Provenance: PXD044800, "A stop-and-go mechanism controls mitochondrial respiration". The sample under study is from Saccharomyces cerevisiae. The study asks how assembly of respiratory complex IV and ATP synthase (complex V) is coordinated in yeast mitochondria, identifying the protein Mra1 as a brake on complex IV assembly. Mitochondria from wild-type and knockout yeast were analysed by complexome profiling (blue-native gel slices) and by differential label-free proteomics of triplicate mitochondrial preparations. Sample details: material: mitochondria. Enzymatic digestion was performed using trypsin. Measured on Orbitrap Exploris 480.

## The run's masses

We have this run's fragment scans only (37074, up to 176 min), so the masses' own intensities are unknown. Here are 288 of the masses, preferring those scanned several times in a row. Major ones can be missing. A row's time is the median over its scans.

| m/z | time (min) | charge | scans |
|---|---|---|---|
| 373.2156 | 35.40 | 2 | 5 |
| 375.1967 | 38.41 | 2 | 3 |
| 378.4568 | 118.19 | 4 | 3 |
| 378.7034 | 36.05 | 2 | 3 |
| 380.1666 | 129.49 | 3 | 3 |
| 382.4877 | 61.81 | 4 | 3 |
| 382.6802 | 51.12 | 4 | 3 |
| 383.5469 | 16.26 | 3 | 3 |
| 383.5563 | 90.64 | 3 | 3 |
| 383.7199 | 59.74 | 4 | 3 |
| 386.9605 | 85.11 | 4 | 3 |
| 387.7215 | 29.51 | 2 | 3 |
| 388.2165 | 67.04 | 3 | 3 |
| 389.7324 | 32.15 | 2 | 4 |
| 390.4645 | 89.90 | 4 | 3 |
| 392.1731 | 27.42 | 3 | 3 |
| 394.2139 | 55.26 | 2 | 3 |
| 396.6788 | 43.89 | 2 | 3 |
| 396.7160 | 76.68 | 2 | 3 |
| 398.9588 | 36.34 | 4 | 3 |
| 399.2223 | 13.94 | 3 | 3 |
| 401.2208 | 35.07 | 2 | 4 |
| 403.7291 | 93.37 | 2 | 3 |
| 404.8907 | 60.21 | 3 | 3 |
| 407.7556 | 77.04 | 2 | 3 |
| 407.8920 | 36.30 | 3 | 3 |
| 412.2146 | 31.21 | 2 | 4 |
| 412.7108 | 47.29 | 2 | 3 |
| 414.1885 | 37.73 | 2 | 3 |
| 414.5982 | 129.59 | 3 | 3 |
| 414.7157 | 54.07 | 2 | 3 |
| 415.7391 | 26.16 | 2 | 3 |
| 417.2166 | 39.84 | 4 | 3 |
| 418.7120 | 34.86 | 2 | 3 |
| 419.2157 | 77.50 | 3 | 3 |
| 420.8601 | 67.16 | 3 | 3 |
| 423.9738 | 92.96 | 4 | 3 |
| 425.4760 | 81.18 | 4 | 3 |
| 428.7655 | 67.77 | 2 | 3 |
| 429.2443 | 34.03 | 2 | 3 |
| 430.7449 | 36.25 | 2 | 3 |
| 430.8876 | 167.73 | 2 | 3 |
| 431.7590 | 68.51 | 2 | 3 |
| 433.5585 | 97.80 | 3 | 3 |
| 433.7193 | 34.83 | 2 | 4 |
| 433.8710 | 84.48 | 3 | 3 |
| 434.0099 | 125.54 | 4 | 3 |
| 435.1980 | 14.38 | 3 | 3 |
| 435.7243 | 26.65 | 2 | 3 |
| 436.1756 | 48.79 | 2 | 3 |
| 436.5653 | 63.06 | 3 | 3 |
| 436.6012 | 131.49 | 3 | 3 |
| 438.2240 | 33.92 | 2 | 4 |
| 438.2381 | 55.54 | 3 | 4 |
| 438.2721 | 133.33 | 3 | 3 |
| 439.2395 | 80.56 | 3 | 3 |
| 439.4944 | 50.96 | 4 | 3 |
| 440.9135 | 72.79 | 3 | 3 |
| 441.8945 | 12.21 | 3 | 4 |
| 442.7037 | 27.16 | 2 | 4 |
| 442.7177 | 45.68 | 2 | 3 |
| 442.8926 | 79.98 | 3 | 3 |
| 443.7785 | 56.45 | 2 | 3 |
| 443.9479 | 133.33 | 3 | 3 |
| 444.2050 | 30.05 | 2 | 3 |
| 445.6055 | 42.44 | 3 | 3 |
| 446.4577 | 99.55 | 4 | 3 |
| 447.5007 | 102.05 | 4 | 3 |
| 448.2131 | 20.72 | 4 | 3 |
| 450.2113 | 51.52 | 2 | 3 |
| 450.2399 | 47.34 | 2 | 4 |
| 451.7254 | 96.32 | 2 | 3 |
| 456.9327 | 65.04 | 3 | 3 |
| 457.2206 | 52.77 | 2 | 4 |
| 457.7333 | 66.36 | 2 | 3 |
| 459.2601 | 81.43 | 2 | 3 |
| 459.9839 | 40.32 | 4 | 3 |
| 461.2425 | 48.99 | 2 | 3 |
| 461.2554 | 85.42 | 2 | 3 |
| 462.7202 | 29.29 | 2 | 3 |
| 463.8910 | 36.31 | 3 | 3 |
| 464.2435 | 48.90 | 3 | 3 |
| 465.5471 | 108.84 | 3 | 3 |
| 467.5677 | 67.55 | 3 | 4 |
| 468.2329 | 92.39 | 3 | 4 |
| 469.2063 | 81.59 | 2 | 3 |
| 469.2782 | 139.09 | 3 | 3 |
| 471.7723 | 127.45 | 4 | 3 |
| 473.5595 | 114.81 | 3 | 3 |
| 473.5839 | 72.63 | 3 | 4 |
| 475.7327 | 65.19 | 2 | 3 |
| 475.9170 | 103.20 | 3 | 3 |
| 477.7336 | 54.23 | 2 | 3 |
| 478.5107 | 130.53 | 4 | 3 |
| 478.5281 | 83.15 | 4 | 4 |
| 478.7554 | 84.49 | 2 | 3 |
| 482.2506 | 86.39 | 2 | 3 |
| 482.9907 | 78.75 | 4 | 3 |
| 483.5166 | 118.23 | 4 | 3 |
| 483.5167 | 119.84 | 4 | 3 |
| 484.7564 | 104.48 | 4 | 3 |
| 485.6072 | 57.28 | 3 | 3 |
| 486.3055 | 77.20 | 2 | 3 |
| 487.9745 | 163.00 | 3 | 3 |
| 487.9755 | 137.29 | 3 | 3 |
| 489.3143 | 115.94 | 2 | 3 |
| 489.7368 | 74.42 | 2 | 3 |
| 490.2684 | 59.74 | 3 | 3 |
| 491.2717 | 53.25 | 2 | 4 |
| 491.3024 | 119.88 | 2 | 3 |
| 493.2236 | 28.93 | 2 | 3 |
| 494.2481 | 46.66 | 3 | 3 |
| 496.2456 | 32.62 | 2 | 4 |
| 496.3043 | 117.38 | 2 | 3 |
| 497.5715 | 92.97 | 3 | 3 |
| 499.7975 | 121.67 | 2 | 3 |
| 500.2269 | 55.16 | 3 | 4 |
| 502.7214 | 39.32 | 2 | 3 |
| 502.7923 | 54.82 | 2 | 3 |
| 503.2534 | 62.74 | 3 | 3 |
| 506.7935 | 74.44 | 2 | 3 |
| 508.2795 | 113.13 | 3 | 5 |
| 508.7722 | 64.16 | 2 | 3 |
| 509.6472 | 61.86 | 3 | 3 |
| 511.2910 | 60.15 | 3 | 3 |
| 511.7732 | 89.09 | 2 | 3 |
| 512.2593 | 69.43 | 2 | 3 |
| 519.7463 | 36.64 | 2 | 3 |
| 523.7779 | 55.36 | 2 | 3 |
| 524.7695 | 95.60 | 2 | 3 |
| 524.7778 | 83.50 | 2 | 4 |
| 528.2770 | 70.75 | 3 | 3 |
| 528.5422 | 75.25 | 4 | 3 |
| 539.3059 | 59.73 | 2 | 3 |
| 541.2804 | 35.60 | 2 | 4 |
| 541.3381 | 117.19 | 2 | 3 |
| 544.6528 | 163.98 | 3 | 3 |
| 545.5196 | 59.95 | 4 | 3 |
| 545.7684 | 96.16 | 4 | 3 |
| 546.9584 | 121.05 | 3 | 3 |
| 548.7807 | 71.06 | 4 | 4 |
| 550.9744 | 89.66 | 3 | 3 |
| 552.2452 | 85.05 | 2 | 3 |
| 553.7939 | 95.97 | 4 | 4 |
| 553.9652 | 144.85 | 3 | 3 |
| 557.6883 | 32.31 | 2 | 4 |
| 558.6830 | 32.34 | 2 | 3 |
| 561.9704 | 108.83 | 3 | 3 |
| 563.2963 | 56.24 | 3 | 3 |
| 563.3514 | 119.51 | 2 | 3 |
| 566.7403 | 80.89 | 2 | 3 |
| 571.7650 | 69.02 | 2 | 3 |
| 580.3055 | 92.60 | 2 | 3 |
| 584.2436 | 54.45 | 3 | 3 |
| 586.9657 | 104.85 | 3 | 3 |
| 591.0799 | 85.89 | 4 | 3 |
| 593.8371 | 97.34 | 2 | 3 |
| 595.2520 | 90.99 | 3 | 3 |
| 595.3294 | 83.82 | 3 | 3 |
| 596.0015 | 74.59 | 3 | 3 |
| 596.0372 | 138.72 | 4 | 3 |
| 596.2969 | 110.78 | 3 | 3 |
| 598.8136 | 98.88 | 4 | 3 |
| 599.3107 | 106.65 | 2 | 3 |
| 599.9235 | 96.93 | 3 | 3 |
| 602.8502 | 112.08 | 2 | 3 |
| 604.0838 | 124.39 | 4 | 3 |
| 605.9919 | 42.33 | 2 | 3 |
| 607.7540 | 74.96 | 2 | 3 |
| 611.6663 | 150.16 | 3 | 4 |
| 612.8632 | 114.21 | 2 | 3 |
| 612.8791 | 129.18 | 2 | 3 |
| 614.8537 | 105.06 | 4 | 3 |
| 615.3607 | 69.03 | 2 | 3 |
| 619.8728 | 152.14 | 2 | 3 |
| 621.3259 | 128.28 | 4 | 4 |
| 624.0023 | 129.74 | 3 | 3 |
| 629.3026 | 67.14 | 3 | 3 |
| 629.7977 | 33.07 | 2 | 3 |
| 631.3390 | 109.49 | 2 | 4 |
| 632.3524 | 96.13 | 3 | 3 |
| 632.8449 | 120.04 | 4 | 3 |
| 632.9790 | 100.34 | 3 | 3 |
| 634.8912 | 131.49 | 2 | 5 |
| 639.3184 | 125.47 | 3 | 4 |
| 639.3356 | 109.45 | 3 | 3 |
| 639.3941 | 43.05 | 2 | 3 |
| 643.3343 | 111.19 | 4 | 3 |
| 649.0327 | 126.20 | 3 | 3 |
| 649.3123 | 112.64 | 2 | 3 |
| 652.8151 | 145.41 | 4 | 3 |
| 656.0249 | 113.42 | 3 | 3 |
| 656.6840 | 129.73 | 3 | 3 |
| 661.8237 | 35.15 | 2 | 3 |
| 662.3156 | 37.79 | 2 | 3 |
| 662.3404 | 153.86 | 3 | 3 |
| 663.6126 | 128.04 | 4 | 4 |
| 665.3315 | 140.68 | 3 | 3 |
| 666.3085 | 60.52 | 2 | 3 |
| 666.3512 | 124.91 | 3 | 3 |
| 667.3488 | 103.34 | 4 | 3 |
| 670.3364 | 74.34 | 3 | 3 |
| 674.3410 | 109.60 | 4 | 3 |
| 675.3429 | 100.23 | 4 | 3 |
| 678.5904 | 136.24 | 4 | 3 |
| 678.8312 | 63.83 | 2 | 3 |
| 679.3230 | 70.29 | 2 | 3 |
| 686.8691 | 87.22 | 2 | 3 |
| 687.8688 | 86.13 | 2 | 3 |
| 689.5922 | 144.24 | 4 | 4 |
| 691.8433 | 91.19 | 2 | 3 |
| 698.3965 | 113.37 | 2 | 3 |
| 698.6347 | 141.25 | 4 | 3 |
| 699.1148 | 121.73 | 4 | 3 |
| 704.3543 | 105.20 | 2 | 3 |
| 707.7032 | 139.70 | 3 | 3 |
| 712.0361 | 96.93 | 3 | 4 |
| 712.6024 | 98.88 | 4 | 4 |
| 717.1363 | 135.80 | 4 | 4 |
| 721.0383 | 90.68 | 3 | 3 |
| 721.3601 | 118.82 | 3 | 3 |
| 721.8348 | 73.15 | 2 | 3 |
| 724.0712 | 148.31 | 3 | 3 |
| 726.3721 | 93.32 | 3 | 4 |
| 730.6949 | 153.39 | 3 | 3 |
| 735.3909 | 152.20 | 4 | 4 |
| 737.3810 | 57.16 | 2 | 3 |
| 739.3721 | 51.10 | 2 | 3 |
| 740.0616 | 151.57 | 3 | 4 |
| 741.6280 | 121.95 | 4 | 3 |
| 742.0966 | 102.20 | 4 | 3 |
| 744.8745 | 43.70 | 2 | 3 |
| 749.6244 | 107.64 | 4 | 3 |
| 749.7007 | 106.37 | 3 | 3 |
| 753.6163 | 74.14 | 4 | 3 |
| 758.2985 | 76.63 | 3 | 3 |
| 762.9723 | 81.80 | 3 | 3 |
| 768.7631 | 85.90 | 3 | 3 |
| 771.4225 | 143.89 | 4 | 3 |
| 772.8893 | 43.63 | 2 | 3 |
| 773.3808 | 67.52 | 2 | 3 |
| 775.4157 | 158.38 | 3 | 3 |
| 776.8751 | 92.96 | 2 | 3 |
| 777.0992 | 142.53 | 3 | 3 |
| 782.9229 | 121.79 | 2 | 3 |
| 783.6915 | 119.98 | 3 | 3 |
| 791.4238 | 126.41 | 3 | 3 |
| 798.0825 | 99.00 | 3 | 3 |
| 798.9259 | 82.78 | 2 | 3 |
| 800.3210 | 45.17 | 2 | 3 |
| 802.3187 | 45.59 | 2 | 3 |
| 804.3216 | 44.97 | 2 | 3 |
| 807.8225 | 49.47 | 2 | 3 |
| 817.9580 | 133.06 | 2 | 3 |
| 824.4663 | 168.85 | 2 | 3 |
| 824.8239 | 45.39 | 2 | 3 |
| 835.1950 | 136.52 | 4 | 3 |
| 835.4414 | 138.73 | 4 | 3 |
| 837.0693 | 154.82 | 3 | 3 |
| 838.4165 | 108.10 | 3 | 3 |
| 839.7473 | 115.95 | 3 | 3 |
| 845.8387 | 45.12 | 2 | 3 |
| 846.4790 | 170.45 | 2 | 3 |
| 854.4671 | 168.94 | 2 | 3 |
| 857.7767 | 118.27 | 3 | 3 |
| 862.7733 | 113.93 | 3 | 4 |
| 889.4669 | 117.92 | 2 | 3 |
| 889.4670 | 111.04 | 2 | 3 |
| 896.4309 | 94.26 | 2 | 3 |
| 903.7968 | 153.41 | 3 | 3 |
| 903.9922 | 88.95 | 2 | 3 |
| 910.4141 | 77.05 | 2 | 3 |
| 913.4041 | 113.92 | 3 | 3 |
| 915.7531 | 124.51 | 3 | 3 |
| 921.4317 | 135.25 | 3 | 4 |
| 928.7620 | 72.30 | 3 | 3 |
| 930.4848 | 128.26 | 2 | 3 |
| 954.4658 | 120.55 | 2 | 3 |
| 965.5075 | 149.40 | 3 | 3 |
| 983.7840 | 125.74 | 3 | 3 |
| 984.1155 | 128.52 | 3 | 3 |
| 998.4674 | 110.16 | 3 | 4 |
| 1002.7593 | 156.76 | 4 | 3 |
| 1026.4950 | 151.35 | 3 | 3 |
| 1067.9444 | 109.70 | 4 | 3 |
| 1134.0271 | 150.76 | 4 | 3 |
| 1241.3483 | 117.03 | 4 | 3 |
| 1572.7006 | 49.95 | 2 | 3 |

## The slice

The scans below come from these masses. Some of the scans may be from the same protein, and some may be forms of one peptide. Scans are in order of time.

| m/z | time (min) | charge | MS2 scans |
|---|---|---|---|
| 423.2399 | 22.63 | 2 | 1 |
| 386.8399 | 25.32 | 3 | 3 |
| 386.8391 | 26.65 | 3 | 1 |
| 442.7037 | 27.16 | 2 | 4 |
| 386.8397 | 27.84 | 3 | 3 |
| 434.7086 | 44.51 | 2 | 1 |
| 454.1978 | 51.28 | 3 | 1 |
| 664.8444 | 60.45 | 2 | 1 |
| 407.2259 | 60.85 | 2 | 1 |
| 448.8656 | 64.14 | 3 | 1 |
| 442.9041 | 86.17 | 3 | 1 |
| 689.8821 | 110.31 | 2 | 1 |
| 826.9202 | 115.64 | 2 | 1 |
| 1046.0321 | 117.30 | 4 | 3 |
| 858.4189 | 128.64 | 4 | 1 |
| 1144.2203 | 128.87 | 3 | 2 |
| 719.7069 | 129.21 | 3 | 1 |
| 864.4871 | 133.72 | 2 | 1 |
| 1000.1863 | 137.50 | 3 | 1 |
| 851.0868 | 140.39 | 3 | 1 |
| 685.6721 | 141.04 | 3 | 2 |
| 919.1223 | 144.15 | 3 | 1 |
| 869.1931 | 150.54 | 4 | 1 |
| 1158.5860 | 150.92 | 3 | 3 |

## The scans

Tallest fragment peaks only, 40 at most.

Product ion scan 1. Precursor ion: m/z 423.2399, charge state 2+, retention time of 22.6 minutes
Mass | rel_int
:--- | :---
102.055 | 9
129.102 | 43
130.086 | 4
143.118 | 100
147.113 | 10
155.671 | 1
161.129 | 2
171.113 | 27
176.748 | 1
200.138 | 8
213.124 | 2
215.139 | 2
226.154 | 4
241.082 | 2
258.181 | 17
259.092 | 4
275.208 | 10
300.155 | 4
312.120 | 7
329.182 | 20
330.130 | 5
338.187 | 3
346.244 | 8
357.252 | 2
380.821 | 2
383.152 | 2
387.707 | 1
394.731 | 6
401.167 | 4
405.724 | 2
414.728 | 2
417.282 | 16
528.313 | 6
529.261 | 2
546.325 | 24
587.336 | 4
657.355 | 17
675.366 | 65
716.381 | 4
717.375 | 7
Annotated peaks:
y1 +K	147.113
y2 +K	275.208
y3 +A	346.244
y4 +A	417.282
y5 +E	546.325
y6 +E	675.366
y6^2	338.187
y7^2 +L	394.731
b2 +GL	171.113
b3 +E	300.155
y1-H2O	129.102
y1-NH3	130.086
y2-NH3	258.181
y5-H2O	528.313
y6-H2O	657.355
y6-H2O^2	329.182
a2	143.118
precursor-NH3^2	414.728
int. AK	200.138
int. EE-H2O	241.082
int. EE	259.092
int. EEA-H2O	312.120
int. EEA	330.130
int. EEAA	401.167
immonium E	102.055
Interpretation: GLEEAAKK (99%)
From: Small ribosomal subunit protein uS2m (MRP4, P32902)

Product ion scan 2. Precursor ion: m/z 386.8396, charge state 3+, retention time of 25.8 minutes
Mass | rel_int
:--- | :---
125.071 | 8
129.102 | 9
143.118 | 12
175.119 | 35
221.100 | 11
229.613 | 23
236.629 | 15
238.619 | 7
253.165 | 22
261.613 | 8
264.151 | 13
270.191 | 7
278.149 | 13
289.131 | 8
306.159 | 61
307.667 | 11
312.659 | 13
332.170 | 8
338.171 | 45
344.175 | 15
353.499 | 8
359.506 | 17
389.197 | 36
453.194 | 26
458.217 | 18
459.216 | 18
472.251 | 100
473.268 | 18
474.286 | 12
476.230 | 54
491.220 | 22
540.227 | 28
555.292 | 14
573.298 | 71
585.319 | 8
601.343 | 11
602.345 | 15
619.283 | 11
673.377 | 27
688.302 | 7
Annotated peaks:
y1 +R	175.119
y2 +M	306.159
y3 +M(+15.99)	453.194
y4 +S	540.227
b2 +IR	270.191
b4 +SD	472.251
b4^2	236.629
b5 +M(+15.99)	619.283
y2-NH3	289.131
y3-CH4SO	389.197
y4-CH4SO	476.230
y4-H2O^2	261.613
b2-NH3	253.165
b5-CH4SO	555.292
b6-H2O	688.302
Interpretation: IRSDM(+15.99)SM(+15.99)MR (98%)
From: Cytochrome b-c1 complex subunit 1, mitochondrial (COR1, P07256)

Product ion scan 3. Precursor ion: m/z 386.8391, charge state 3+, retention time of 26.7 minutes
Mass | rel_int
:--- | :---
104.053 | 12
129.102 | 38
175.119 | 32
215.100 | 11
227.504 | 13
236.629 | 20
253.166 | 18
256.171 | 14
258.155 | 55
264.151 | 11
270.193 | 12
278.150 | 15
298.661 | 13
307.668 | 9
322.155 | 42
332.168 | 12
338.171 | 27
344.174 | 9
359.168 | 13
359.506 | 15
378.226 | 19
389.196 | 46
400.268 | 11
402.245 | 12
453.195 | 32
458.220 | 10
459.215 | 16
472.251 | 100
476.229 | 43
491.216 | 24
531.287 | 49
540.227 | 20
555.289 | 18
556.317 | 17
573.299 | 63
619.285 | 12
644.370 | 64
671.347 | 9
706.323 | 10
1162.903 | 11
Same precursor as scan 2. A modification may sit on another residue here, which would move the fragments between the two sites. Recurring here: that scan's b2, b4, b4^2, b5, y1, y3 and y4.
Annotated peaks:
y1 +R	175.119
y2 +M(+15.99)	322.155
y3 +M	453.195
y4 +S	540.227
b2 +IR	270.193
b4 +SD	472.251
b4^2	236.629
b5 +M(+15.99)	619.285
b6 +S	706.323
y2-CH4SO	258.155
y3-CH4SO	389.196
y4-CH4SO	476.229
b2-NH3	253.166
b5-CH4SO	555.289
int. RSD	359.168
immonium M	104.053
Interpretation: IRSDM(+15.99)SMM(+15.99)R (90%) or IRSDM(+15.99)SM(+15.99)MR (10%)
From: Cytochrome b-c1 complex subunit 1, mitochondrial (COR1, P07256)

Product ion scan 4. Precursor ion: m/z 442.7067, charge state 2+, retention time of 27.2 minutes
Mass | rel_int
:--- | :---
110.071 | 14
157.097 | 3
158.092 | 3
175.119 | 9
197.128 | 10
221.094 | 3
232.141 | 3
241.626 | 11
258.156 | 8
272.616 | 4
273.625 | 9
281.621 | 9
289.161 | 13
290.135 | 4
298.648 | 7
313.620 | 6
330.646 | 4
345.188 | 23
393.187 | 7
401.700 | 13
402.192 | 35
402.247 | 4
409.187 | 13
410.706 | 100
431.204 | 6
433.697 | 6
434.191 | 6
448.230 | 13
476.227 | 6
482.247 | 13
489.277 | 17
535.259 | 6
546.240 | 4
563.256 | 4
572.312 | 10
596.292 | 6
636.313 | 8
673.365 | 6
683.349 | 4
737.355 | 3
Annotated peaks:
y1 +R	175.119
y3 +SM(+15.99)	409.187
y4 +H	546.240
y4^2	273.625
y5^2 +N	330.646
b4	476.227
b5 +S	563.256
y1-NH3	158.092
y2-CH4SO	258.156
y3-CH4SO	345.188
y4-CH4SO	482.247
y4-CH4SO^2	241.626
y5-CH4SO	596.292
y5-CH4SO^2	298.648
a2	197.128
a4	448.230
a5	535.259
precursor-CH4SO^2	410.706
precursor-H2O^2	433.697
precursor-NH3^2	434.191
immonium H	110.071
Interpretation: Q(-17.03)LNHSM(+15.99)R (60%) or QLN(-17.03)HSM(+15.99)R (10%)
From: Small ribosomal subunit protein uS2m (MRP4, P32902), if the peptide is right

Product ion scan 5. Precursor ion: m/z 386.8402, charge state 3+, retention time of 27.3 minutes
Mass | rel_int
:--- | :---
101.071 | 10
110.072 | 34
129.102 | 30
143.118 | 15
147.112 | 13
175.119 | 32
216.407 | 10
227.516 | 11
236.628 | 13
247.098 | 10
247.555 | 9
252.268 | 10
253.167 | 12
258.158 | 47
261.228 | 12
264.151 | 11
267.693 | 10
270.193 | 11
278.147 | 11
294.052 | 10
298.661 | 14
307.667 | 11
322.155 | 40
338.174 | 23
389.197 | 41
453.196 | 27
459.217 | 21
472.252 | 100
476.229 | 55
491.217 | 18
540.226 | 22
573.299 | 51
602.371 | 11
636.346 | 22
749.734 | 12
Same precursor as scan 2. A modification may sit on another residue here, which would move the fragments between the two sites. Recurring here: scan 2's b2, b4, b4^2, y1, y3 and y4.
Annotated peaks:
y1 +R	175.119
y2 +M(+15.99)	322.155
y3 +M	453.196
y4 +S	540.226
b2 +IR	270.193
b4 +SD	472.252
b4^2	236.628
y2-CH4SO	258.158
y3-CH4SO	389.197
y4-CH4SO	476.229
b2-NH3	253.167
Interpretation: IRSDM(+15.99)SMM(+15.99)R (80%) or IRSDM(+15.99)SM(+15.99)MR (15%)
From: Cytochrome b-c1 complex subunit 1, mitochondrial (COR1, P07256)

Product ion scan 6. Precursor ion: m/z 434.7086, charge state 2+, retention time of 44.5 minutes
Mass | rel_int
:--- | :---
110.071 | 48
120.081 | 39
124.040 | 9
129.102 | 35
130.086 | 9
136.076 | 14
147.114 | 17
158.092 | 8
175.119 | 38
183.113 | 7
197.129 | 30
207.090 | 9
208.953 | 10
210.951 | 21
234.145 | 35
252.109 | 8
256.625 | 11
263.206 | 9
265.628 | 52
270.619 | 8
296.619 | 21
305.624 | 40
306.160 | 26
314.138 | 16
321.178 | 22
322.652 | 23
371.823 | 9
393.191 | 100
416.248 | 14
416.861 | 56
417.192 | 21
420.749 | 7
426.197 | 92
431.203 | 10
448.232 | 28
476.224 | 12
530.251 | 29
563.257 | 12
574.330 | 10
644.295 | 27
Annotated peaks:
y1 +R	175.119
y2 +M	306.160
y3 +S	393.191
y4 +H	530.251
y4^2	265.628
y5 +N	644.295
y5^2	322.652
b4	476.224
b5 +S	563.257
y1-NH3	158.092
y4-H2O^2	256.625
y5-NH3^2	314.138
a2	197.129
a4	448.232
precursor-NH3^2	426.197
int. NH	252.109
immonium H	110.071
Interpretation: (-17.03)-QLNHSMR (99%)
From: Small ribosomal subunit protein uS2m (MRP4, P32902)

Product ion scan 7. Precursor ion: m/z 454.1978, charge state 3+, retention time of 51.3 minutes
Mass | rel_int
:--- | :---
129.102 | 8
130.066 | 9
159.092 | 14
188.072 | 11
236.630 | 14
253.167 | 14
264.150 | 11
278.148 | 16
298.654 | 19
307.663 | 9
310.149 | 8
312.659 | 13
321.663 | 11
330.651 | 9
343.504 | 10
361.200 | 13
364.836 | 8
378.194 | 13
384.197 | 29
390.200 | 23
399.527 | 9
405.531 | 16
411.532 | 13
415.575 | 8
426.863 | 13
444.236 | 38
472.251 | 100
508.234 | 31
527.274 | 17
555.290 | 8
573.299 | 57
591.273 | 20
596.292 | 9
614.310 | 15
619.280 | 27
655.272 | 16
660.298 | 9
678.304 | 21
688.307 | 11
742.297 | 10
Annotated peaks:
y2 +RW	361.200
y4 +M(+31.99)M	655.272
y5 +S	742.297
b4	472.251
b4^2	236.630
b5^2 +M(+15.99)	310.149
b2-NH3	253.167
b5-CH4SO	555.290
b6-H2O	688.307
immonium W	159.092
Interpretation: IRSDM(+15.99)SM(+31.99)MRW (20%) or IRSDM(+15.99)SMM(+31.99)RW (20%)
From: Cytochrome b-c1 complex subunit 1, mitochondrial (COR1, P07256), if the peptide is right

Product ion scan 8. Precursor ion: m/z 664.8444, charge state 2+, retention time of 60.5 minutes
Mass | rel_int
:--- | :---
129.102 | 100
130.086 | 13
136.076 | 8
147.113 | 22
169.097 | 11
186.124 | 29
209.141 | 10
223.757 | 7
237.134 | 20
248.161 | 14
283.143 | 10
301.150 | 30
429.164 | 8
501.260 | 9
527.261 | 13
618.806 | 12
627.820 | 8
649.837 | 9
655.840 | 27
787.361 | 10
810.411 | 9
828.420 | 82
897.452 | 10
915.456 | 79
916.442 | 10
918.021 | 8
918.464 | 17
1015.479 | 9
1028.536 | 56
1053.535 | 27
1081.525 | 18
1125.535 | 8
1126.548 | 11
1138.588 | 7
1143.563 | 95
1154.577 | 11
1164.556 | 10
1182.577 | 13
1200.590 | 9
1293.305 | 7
Annotated peaks:
y8	1028.536
y9 +D	1143.563
y10 +G	1200.590
b2 +KG	186.124
b3 +D	301.150
b9	1053.535
b9^2	527.261
b10 +T	1154.577
y9-H2O	1125.535
y9-NH3	1126.548
y10-H2O	1182.577
b2-NH3	169.097
b3-H2O	283.143
precursor-H2O^2	655.840
Interpretation: KGDKFVAC(+57.02)FTR (50%) or DGKLYLTDEFK (10%)
From: tRNA (guanine-N(7)-)-methyltransferase (TRM8, Q12009), if the peptide is right

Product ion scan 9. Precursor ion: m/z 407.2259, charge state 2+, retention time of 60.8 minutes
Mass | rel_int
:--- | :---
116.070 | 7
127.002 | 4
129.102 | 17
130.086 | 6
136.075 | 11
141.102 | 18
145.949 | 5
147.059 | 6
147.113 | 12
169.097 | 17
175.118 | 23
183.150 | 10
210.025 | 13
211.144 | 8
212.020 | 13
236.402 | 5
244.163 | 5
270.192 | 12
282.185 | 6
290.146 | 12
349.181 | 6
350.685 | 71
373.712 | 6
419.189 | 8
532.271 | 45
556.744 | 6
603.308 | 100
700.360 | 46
Annotated peaks:
y1 +R	175.118
y2 +D	290.146
y3 +E	419.189
y4 +L	532.271
y5 +A	603.308
y6 +P	700.360
y6^2	350.685
b2 +LP	211.144
b3 +A	282.185
a2	183.150
int. PA-CO	141.102
int. PA	169.097
Interpretation: LPALEDR (99%)
From: Reticulon-like protein 2 (RTN2, Q12443)

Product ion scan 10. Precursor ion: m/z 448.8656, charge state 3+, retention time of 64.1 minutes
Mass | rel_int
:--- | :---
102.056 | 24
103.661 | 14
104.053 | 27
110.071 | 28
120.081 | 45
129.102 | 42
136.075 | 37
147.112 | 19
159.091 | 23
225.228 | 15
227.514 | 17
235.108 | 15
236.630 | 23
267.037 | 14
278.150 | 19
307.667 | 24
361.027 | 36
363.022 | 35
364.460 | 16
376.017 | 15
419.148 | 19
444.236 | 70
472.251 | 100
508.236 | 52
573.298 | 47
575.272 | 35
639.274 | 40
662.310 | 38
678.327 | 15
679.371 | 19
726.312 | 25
Compared with scan 2, this peptide measures about 186.08 Da heavier. Recurring here: scan 2's b4 and b4^2. Shifted by that mass: scan 2's y3 to 639.274 (y4 here), y4 to 726.312 (y5 here).
Annotated peaks:
y3 +M(+15.99)RW	508.236
y4 +M	639.274
y5 +S	726.312
b4	472.251
b4^2	236.630
y3-CH4SO	444.236
y5-CH4SO	662.310
immonium M	104.053
immonium W	159.091
Interpretation: IRSDM(+15.99)SMM(+15.99)RW (75%) or IRSDM(+15.99)SM(+15.99)MRW (15%)
From: Cytochrome b-c1 complex subunit 1, mitochondrial (COR1, P07256)

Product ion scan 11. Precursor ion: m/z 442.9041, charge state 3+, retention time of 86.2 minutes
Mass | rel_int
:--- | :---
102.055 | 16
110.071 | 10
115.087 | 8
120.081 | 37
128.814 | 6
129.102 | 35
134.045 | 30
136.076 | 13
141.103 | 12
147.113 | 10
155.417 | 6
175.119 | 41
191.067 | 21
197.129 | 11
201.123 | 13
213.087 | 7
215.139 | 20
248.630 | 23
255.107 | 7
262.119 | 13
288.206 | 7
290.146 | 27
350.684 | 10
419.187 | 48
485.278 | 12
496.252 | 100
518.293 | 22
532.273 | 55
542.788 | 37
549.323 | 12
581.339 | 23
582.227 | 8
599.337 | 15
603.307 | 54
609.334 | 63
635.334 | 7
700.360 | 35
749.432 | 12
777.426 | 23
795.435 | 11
Against scan 9, the neutral mass is about 513.25 Da heavier. The peaks in common include scan 9's y1, y2, y3, y4, y5, y6 and y6^2. Shifted by that mass: that scan's b3 to 795.435 (b7 here).
Annotated peaks:
y1 +R	175.119
y2 +D	290.146
y3 +E	419.187
y4 +L	532.273
y5 +A	603.307
y6 +P	700.360
y6^2	350.684
y8^2 +RL	485.278
y9^2 +D	542.788
y10^2 +L	599.337
b7	795.435
b4-H2O	496.252
b4-H2O^2	248.630
b5-H2O	609.334
b7-H2O	777.426
a1	102.055
a2	215.139
Interpretation: ELDRLPALEDR (99%)
From: Reticulon-like protein 2 (RTN2, Q12443)

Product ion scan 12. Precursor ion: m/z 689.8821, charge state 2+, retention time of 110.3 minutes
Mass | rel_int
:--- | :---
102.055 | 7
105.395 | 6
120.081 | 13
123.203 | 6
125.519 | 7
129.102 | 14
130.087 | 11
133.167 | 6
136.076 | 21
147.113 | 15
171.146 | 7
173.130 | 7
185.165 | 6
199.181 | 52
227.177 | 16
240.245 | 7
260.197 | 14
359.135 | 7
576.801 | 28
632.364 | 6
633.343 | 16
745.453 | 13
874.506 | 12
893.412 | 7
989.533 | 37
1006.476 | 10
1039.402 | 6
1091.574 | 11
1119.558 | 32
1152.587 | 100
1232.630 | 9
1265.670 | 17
Annotated peaks:
y1 +K	147.113
y2 +L	260.197
y5 +RSE	632.364
y6 +I	745.453
y7 +E	874.506
y8 +D	989.533
y9 +Y	1152.587
y9^2	576.801
y10 +L	1265.670
y10^2	633.343
b2 +LL	227.177
b9	1119.558
b10 +L	1232.630
y1-H2O	129.102
y1-NH3	130.087
a2	199.181
a9	1091.574
immonium E	102.055
immonium Y	136.076
Interpretation: LLYDEIRSELK (99%)
From: Small ribosomal subunit protein uS2m (MRP4, P32902)

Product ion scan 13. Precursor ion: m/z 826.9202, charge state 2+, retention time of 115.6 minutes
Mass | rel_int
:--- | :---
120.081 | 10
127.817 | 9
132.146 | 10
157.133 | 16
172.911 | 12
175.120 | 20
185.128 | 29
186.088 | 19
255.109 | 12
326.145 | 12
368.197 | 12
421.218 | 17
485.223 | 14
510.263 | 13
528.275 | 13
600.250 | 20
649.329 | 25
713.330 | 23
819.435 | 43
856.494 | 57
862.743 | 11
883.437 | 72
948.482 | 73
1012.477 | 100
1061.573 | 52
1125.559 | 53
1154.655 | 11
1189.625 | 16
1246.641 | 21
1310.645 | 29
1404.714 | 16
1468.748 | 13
Annotated peaks:
y1 +R	175.120
y3 +YM(+15.99)	485.223
y4 +D	600.250
y5 +L	713.330
y7 +GL	883.437
y8 +E	1012.477
y9 +I	1125.559
y11 +GQ	1310.645
b2 +IA	185.128
b6	528.275
y3-CH4SO	421.218
y5-CH4SO	649.329
y7-CH4SO	819.435
y8-CH4SO	948.482
y10-CH4SO	1189.625
y11-CH4SO	1246.641
y13-CH4SO	1404.714
b6-H2O	510.263
a2	157.133
int. GQ	186.088
Interpretation: IAGTGQIEGLLDYM(+15.99)R (99%)
From: Cytochrome b-c1 complex subunit 1, mitochondrial (COR1, P07256)

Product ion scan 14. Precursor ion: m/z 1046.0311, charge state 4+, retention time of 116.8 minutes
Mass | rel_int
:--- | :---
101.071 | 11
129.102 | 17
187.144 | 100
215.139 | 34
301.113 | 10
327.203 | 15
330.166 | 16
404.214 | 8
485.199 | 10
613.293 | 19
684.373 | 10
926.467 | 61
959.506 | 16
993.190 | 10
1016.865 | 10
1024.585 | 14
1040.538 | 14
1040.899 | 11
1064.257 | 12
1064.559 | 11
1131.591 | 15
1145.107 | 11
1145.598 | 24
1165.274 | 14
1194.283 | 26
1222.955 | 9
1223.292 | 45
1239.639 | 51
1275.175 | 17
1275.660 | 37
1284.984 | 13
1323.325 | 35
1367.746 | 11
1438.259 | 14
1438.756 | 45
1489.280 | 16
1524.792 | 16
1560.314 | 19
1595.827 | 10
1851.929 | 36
Annotated peaks:
y10	1239.639
y11 +K	1367.746
y11^2	684.373
y16	1851.929
y16^2	926.467
y20^2	1145.107
y22^2 +PY	1275.175
y25^2 +PTK	1438.259
y34^3	1222.955
b2 +TL	215.139
b3 +D	330.166
a2	187.144
int. DGQ	301.113
int. PTK	327.203
int. PSAND	485.199
int. PSANDK	613.293
immonium Q	101.071
y25^2 iso1	1438.756
Interpretation: TLDGQSSTTTAAATPTKPYPNLIPSANDKPYSSQELFLR (60%)
From: Small ribosomal subunit protein uS2m (MRP4, P32902), if the peptide is right

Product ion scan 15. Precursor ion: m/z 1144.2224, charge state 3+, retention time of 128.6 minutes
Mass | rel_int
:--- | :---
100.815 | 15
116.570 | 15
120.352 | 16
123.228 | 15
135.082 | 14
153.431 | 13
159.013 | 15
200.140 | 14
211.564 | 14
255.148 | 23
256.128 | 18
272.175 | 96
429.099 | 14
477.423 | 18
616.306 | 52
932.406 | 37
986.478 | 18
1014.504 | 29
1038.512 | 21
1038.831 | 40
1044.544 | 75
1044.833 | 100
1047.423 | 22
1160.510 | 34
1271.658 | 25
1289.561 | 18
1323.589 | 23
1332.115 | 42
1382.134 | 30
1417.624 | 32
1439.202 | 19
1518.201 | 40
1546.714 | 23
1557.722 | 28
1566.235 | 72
Annotated peaks:
y5	616.306
y8 +SND	932.406
y9 +D	1047.423
y10 +I	1160.510
y11 +E	1289.561
y12 +Q	1417.624
y24^2	1382.134
y28^2	1566.235
y28-NH3^2	1557.722
a2	272.175
int. PGT	256.128
Interpretation: WIPGTLTNSTEISGIWEKQEIDSNDNPTER (90%)
From: Small ribosomal subunit protein uS2m (MRP4, P32902)

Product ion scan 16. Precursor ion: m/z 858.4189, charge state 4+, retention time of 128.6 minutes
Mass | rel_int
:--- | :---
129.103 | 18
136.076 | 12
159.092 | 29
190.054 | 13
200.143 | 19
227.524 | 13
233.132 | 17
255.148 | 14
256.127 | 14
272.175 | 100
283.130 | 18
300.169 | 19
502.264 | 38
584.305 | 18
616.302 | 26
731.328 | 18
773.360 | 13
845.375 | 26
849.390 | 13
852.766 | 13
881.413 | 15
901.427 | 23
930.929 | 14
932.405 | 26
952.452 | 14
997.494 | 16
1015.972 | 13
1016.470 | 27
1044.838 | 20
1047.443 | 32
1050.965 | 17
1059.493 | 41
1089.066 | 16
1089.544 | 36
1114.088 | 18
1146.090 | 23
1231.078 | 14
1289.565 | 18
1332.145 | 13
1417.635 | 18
Same neutral mass as scan 15, in a different charge state and at about the same time. The peaks in common include scan 15's y5, y8, y9, y11 and y12.
Annotated peaks:
y4	502.264
y5 +N	616.302
y6 +D	731.328
y7 +N	845.375
y8 +S	932.405
y9 +D	1047.443
y11 +EI	1289.565
y12 +Q	1417.635
y13^2 +K	773.360
y15^2 +WE	930.929
y17^2 +GI	1015.972
y18^2 +S	1059.493
y21^2 +TEI	1231.078
b2 +WI	300.169
y18-NH3^2	1050.965
a2	272.175
int. PGTLTN	584.305
immonium W	159.092
y17^2 iso1	1016.470
Interpretation: WIPGTLTNSTEISGIWEKQEIDSNDNPTER (90%)
From: Small ribosomal subunit protein uS2m (MRP4, P32902)

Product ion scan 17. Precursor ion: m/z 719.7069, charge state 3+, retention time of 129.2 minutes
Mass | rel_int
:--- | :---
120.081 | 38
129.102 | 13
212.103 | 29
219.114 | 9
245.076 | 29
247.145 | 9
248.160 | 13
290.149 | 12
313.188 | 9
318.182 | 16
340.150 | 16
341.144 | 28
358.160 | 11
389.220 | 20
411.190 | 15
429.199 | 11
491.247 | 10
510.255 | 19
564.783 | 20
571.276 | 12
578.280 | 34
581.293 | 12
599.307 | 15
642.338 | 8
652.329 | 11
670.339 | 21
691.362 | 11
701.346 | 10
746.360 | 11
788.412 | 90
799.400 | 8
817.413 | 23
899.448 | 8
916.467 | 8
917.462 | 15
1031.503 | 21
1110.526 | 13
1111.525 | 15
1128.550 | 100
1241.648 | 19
Annotated peaks:
y2 +TK	248.160
y4 +NE	491.247
y5 +S	578.280
y6 +I	691.362
y7 +P	788.412
y8 +E	917.462
y9 +N	1031.503
y10 +P	1128.550
y10^2	564.783
y11 +L	1241.648
b2 +ED	245.076
b3 +I	358.160
b4 +A	429.199
b6 +VA	599.307
b7 +A	670.339
b8 +F	817.413
b9 +V	916.467
y1-H2O	129.102
y8-H2O	899.448
y10-H2O	1110.526
y10-NH3	1111.525
b3-H2O	340.150
b4-H2O	411.190
b5-H2O	510.255
b6-H2O	581.293
b7-H2O	652.329
b8-H2O	799.400
int. PN	212.103
int. AF	219.114
int. FV	247.145
int. AAF	290.149
int. AVAA	313.188
int. AFV	318.182
int. PNE	341.144
int. VAAF	389.220
immonium F	120.081
Interpretation: EDIAVAAFVLPNEPISNETK (99%)
From: Mitochondrial nuclease (NUC1, P08466)

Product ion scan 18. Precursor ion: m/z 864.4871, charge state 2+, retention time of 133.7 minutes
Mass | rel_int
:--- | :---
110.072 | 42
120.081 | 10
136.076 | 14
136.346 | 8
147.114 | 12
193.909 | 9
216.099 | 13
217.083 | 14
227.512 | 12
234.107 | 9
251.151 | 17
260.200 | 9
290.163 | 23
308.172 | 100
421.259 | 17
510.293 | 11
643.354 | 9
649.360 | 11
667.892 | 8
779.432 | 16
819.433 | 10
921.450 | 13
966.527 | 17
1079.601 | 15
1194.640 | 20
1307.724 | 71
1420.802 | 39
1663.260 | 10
Annotated peaks:
y1 +K	147.114
y2 +L	260.200
y4 +SY	510.293
y8	966.527
y9 +L	1079.601
y10 +D	1194.640
y11 +I	1307.724
y12 +I	1420.802
y13^2 +H	779.432
b3 +GIH	308.172
b4 +I	421.259
b6 +ID	649.360
b3-H2O	290.163
int. IH	251.151
immonium H	110.072
immonium Y	136.076
Interpretation: GIHIIDLNQTLSYLK (99%)
From: Small ribosomal subunit protein uS2m (MRP4, P32902)

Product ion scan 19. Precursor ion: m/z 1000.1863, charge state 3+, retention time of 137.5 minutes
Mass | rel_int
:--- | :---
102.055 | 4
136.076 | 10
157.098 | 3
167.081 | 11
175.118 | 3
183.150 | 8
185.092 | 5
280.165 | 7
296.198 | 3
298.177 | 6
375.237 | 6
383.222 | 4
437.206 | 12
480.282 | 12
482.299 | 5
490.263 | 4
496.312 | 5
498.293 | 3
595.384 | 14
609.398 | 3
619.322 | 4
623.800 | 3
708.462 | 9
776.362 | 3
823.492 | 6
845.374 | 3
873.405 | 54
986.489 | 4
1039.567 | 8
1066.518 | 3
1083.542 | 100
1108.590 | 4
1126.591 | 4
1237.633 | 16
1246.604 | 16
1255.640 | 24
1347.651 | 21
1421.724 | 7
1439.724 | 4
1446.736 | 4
Annotated peaks:
y1 +R	175.118
y3 +SL	375.237
y4 +D	490.263
y8	873.405
y8^2	437.206
y9 +I	986.489
y10 +P	1083.542
y11 +Y	1246.604
y11^2	623.800
y12 +T	1347.651
b3 +VPT	298.177
b5 +IA	482.299
b6 +I	595.384
b7 +I	708.462
b8 +D	823.492
b10 +TD	1039.567
b11 +S	1126.591
b12 +E	1255.640
b14 +PS	1439.724
y10-NH3	1066.518
b3-H2O	280.165
b11-H2O	1108.590
b12-H2O	1237.633
b14-H2O	1421.724
int. PS-CO	157.098
int. PS-H2O	167.081
int. PS	185.092
int. PTIAI	496.312
int. PSLVT	498.293
int. PTIAII	609.398
immonium E	102.055
immonium Y	136.076
Interpretation: VPTIAIIDTDSEPSLVTYPIPGNDDSLR (90%)
From: Small ribosomal subunit protein uS2m (MRP4, P32902)

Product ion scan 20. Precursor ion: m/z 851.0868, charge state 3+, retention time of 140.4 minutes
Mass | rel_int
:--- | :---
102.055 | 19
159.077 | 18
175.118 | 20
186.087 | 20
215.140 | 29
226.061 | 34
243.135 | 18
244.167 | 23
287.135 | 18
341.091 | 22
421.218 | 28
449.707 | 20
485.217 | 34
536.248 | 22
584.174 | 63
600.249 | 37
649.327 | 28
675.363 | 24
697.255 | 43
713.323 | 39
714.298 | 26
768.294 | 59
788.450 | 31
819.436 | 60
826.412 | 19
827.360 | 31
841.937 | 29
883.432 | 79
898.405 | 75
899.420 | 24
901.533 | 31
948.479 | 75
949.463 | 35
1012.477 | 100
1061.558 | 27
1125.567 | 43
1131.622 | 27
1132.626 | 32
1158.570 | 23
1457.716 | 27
Annotated peaks:
y1 +R	175.118
y3 +YM(+15.99)	485.217
y4 +D	600.249
y5 +L	713.323
y6 +L	826.412
y7 +G	883.432
y8 +E	1012.477
y9 +I	1125.567
b7	899.420
y3-CH4SO	421.218
y4-CH4SO	536.248
y5-CH4SO	649.327
y7-CH4SO	819.436
y8-CH4SO	948.479
y9-CH4SO	1061.558
int. TGQ	287.135
immonium E	102.055
Interpretation: (+57.02)-LWDQDIAIAGTGQIEGLLDYM(+15.99)R (15%) or LWD(+57.02)QDIAIAGTGQIEGLLDYM(+15.99)R (10%) or LWDQD(+57.02)IAIAGTGQIEGLLDYM(+15.99)R (10%)
From: Cytochrome b-c1 complex subunit 1, mitochondrial (COR1, P07256), if the peptide is right

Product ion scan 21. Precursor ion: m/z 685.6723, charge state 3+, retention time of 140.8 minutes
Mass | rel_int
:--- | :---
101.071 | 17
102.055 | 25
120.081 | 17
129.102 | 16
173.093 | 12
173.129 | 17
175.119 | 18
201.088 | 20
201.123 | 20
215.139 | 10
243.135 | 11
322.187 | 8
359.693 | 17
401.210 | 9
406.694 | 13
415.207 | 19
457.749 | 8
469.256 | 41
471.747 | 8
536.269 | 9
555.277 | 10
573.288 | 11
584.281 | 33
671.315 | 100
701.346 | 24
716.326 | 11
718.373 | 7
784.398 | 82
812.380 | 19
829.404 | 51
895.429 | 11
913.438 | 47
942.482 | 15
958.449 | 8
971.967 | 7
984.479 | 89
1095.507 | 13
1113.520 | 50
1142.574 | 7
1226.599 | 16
Annotated peaks:
y1 +R	175.119
y2 +F	322.187
y3 +F	469.256
y4 +D	584.281
y5 +S	671.315
y6 +L	784.398
y7 +E	913.438
y8 +A	984.479
y9 +E	1113.520
y10 +L	1226.599
b2 +LS	201.123
b5 +DKE	573.288
b6 +Q	701.346
b7 +Q	829.404
b7^2	415.207
b8 +L	942.482
b8^2	471.747
b9^2 +E	536.269
b10 +A	1142.574
y7-H2O	895.429
y9-H2O	1095.507
b5-H2O	555.277
b7-NH3	812.380
b7-NH3^2	406.694
a2	173.129
int. EA-CO	173.093
int. EA	201.088
int. LE-CO	215.139
int. LE	243.135
immonium Q	101.071
immonium E	102.055
immonium F	120.081
Interpretation: LSDKEQQLEAELSDFFR (99%)
From: Small ribosomal subunit protein uS2m (MRP4, P32902)

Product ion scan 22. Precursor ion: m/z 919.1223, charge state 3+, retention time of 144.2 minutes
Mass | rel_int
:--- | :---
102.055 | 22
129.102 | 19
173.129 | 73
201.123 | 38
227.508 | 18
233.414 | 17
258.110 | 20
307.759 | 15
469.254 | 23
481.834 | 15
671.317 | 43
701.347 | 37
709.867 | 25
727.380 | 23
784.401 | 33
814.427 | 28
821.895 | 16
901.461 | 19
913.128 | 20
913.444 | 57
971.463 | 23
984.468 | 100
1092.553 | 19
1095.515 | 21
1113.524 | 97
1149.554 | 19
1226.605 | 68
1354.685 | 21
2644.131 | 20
Against scan 21, this peptide measures about 700.35 Da heavier. Shared peaks include that scan's y3, y5, y6, y7, y8, y9 and y10. Shifted by that mass: scan 21's b2 to 901.461 (b8 here).
Annotated peaks:
y3 +FFR	469.254
y5 +SD	671.317
y6 +L	784.401
y7 +E	913.444
y8 +A	984.468
y9 +E	1113.524
y10 +L	1226.605
y11 +Q	1354.685
y16^2	971.463
y19^2 +DKL	1149.554
b2 +SL	201.123
b6	701.347
b7 +L	814.427
b8 +S	901.461
y9-H2O	1095.515
a2	173.129
precursor-H2O^3	913.128
int. EQ	258.110
immonium E	102.055
Interpretation: SLEQDKLSDKEQQLEAELSDFFR (99%)
From: Small ribosomal subunit protein uS2m (MRP4, P32902)

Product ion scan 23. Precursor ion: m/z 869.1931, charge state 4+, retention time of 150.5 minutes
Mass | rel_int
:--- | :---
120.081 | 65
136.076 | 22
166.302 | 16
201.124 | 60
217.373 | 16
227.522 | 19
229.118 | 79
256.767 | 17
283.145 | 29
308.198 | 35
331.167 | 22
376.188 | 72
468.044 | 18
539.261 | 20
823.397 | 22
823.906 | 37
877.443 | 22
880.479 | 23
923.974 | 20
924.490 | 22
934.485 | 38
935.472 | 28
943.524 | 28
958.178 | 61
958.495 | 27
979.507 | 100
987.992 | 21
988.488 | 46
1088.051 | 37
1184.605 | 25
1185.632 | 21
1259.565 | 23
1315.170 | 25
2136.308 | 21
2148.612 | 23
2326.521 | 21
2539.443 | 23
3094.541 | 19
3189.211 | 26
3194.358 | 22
Annotated peaks:
y7	877.443
y8 +G	934.485
y10 +HL	1184.605
y15^2	823.397
y18^2 +ESL	987.992
y20^2 +TV	1088.051
b2 +DI	229.118
b3 +F	376.188
a2	201.124
int. PPL	308.198
immonium F	120.081
immonium Y	136.076
y18^2 iso1	988.488
Interpretation: DIFYPPLPENITVESLM(+15.99)SAGVHLGQSTSLWR (90%)
From: Small ribosomal subunit protein uS2m (MRP4, P32902)

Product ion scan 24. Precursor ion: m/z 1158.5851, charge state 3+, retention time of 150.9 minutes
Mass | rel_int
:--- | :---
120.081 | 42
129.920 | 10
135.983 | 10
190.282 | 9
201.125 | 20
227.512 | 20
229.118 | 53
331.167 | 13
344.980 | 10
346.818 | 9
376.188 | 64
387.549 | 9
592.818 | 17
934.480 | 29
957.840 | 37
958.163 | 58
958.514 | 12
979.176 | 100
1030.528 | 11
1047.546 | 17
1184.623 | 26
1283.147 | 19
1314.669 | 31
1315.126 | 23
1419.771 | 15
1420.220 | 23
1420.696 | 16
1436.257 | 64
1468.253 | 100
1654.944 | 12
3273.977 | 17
Same neutral mass as scan 23, at another charge and at about the same time. Recurring here: scan 23's b2, b3, y8 and y10.
Annotated peaks:
y8	934.480
y9 +L	1047.546
y10 +H	1184.623
y10^2	592.818
y24^2	1314.669
y27^2 +PPL	1468.253
b2 +DI	229.118
b3 +F	376.188
y9-NH3	1030.528
y27-CH4SO^2	1436.257
a2	201.125
immonium F	120.081
Interpretation: DIFYPPLPENITVESLM(+15.99)SAGVHLGQSTSLWR (60%)
From: Small ribosomal subunit protein uS2m (MRP4, P32902), if the peptide is right

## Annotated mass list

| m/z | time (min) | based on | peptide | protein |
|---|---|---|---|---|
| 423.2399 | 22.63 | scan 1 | GLEEAAKK | MRP4 |
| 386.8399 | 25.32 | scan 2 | IRSDM(+15.99)SM(+15.99)MR | COR1 |
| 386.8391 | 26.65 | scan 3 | IRSDM(+15.99)SMM(+15.99)R (site uncertain) | COR1 |
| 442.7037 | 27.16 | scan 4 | Q(-17.03)LNHSM(+15.99)R (uncertain) | MRP4, if the peptide is right |
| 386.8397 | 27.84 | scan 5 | IRSDM(+15.99)SMM(+15.99)R (site uncertain) | COR1 |
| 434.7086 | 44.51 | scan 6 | (-17.03)-QLNHSMR | MRP4 |
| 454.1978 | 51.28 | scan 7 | IRSDM(+15.99)SM(+31.99)MRW (only a guess) | COR1, if the peptide is right |
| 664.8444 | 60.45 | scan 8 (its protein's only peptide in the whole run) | KGDKFVAC(+57.02)FTR (only a guess) | TRM8, if the peptide is right (rests on one peptide) |
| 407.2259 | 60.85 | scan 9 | LPALEDR | RTN2 |
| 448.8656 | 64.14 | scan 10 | IRSDM(+15.99)SMM(+15.99)RW (site uncertain) | COR1 |
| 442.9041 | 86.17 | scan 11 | ELDRLPALEDR | RTN2 |
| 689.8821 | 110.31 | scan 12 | LLYDEIRSELK | MRP4 |
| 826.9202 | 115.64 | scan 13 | IAGTGQIEGLLDYM(+15.99)R | COR1 |
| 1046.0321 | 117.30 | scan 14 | TLDGQSSTTTAAATPTKPYPNLIPSANDKPYSSQELFLR (uncertain) | MRP4, if the peptide is right |
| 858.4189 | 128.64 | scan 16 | WIPGTLTNSTEISGIWEKQEIDSNDNPTER | MRP4 |
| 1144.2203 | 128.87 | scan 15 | WIPGTLTNSTEISGIWEKQEIDSNDNPTER | MRP4 |
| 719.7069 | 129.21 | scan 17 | EDIAVAAFVLPNEPISNETK | NUC1 |
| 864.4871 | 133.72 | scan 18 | GIHIIDLNQTLSYLK | MRP4 |
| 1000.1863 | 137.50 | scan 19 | VPTIAIIDTDSEPSLVTYPIPGNDDSLR | MRP4 |
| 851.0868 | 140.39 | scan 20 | (+57.02)-LWDQDIAIAGTGQIEGLLDYM(+15.99)R (only a guess) | COR1, if the peptide is right |
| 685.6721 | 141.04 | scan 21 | LSDKEQQLEAELSDFFR | MRP4 |
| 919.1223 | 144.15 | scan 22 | SLEQDKLSDKEQQLEAELSDFFR | MRP4 |
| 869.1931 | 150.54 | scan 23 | DIFYPPLPENITVESLM(+15.99)SAGVHLGQSTSLWR | MRP4 |
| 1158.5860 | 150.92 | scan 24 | DIFYPPLPENITVESLM(+15.99)SAGVHLGQSTSLWR (uncertain) | MRP4, if the peptide is right |

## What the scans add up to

- Scans 1, 6, 12, 15, 16, 18, 19, 21, 22 and 23: 9 peptides of Small ribosomal subunit protein uS2m (MRP4, P32902). These scans cover residues 49-59, 76-98, 150-156, 173-203, 216-230, 258-265, 275-304 and 340-367 of its 394 residues. Scans 4, 14 and 24 may belong here too.
- Scans 2, 3, 5, 10 and 13: 3 peptides of Cytochrome b-c1 complex subunit 1, mitochondrial (COR1, P07256). These scans cover residues 433-457 of its 457 residues. Scans 7 and 20 may belong here too.
- Scans 9 and 11: 2 peptides of Reticulon-like protein 2 (RTN2, Q12443). These scans cover residues 114-124 of its 393 residues.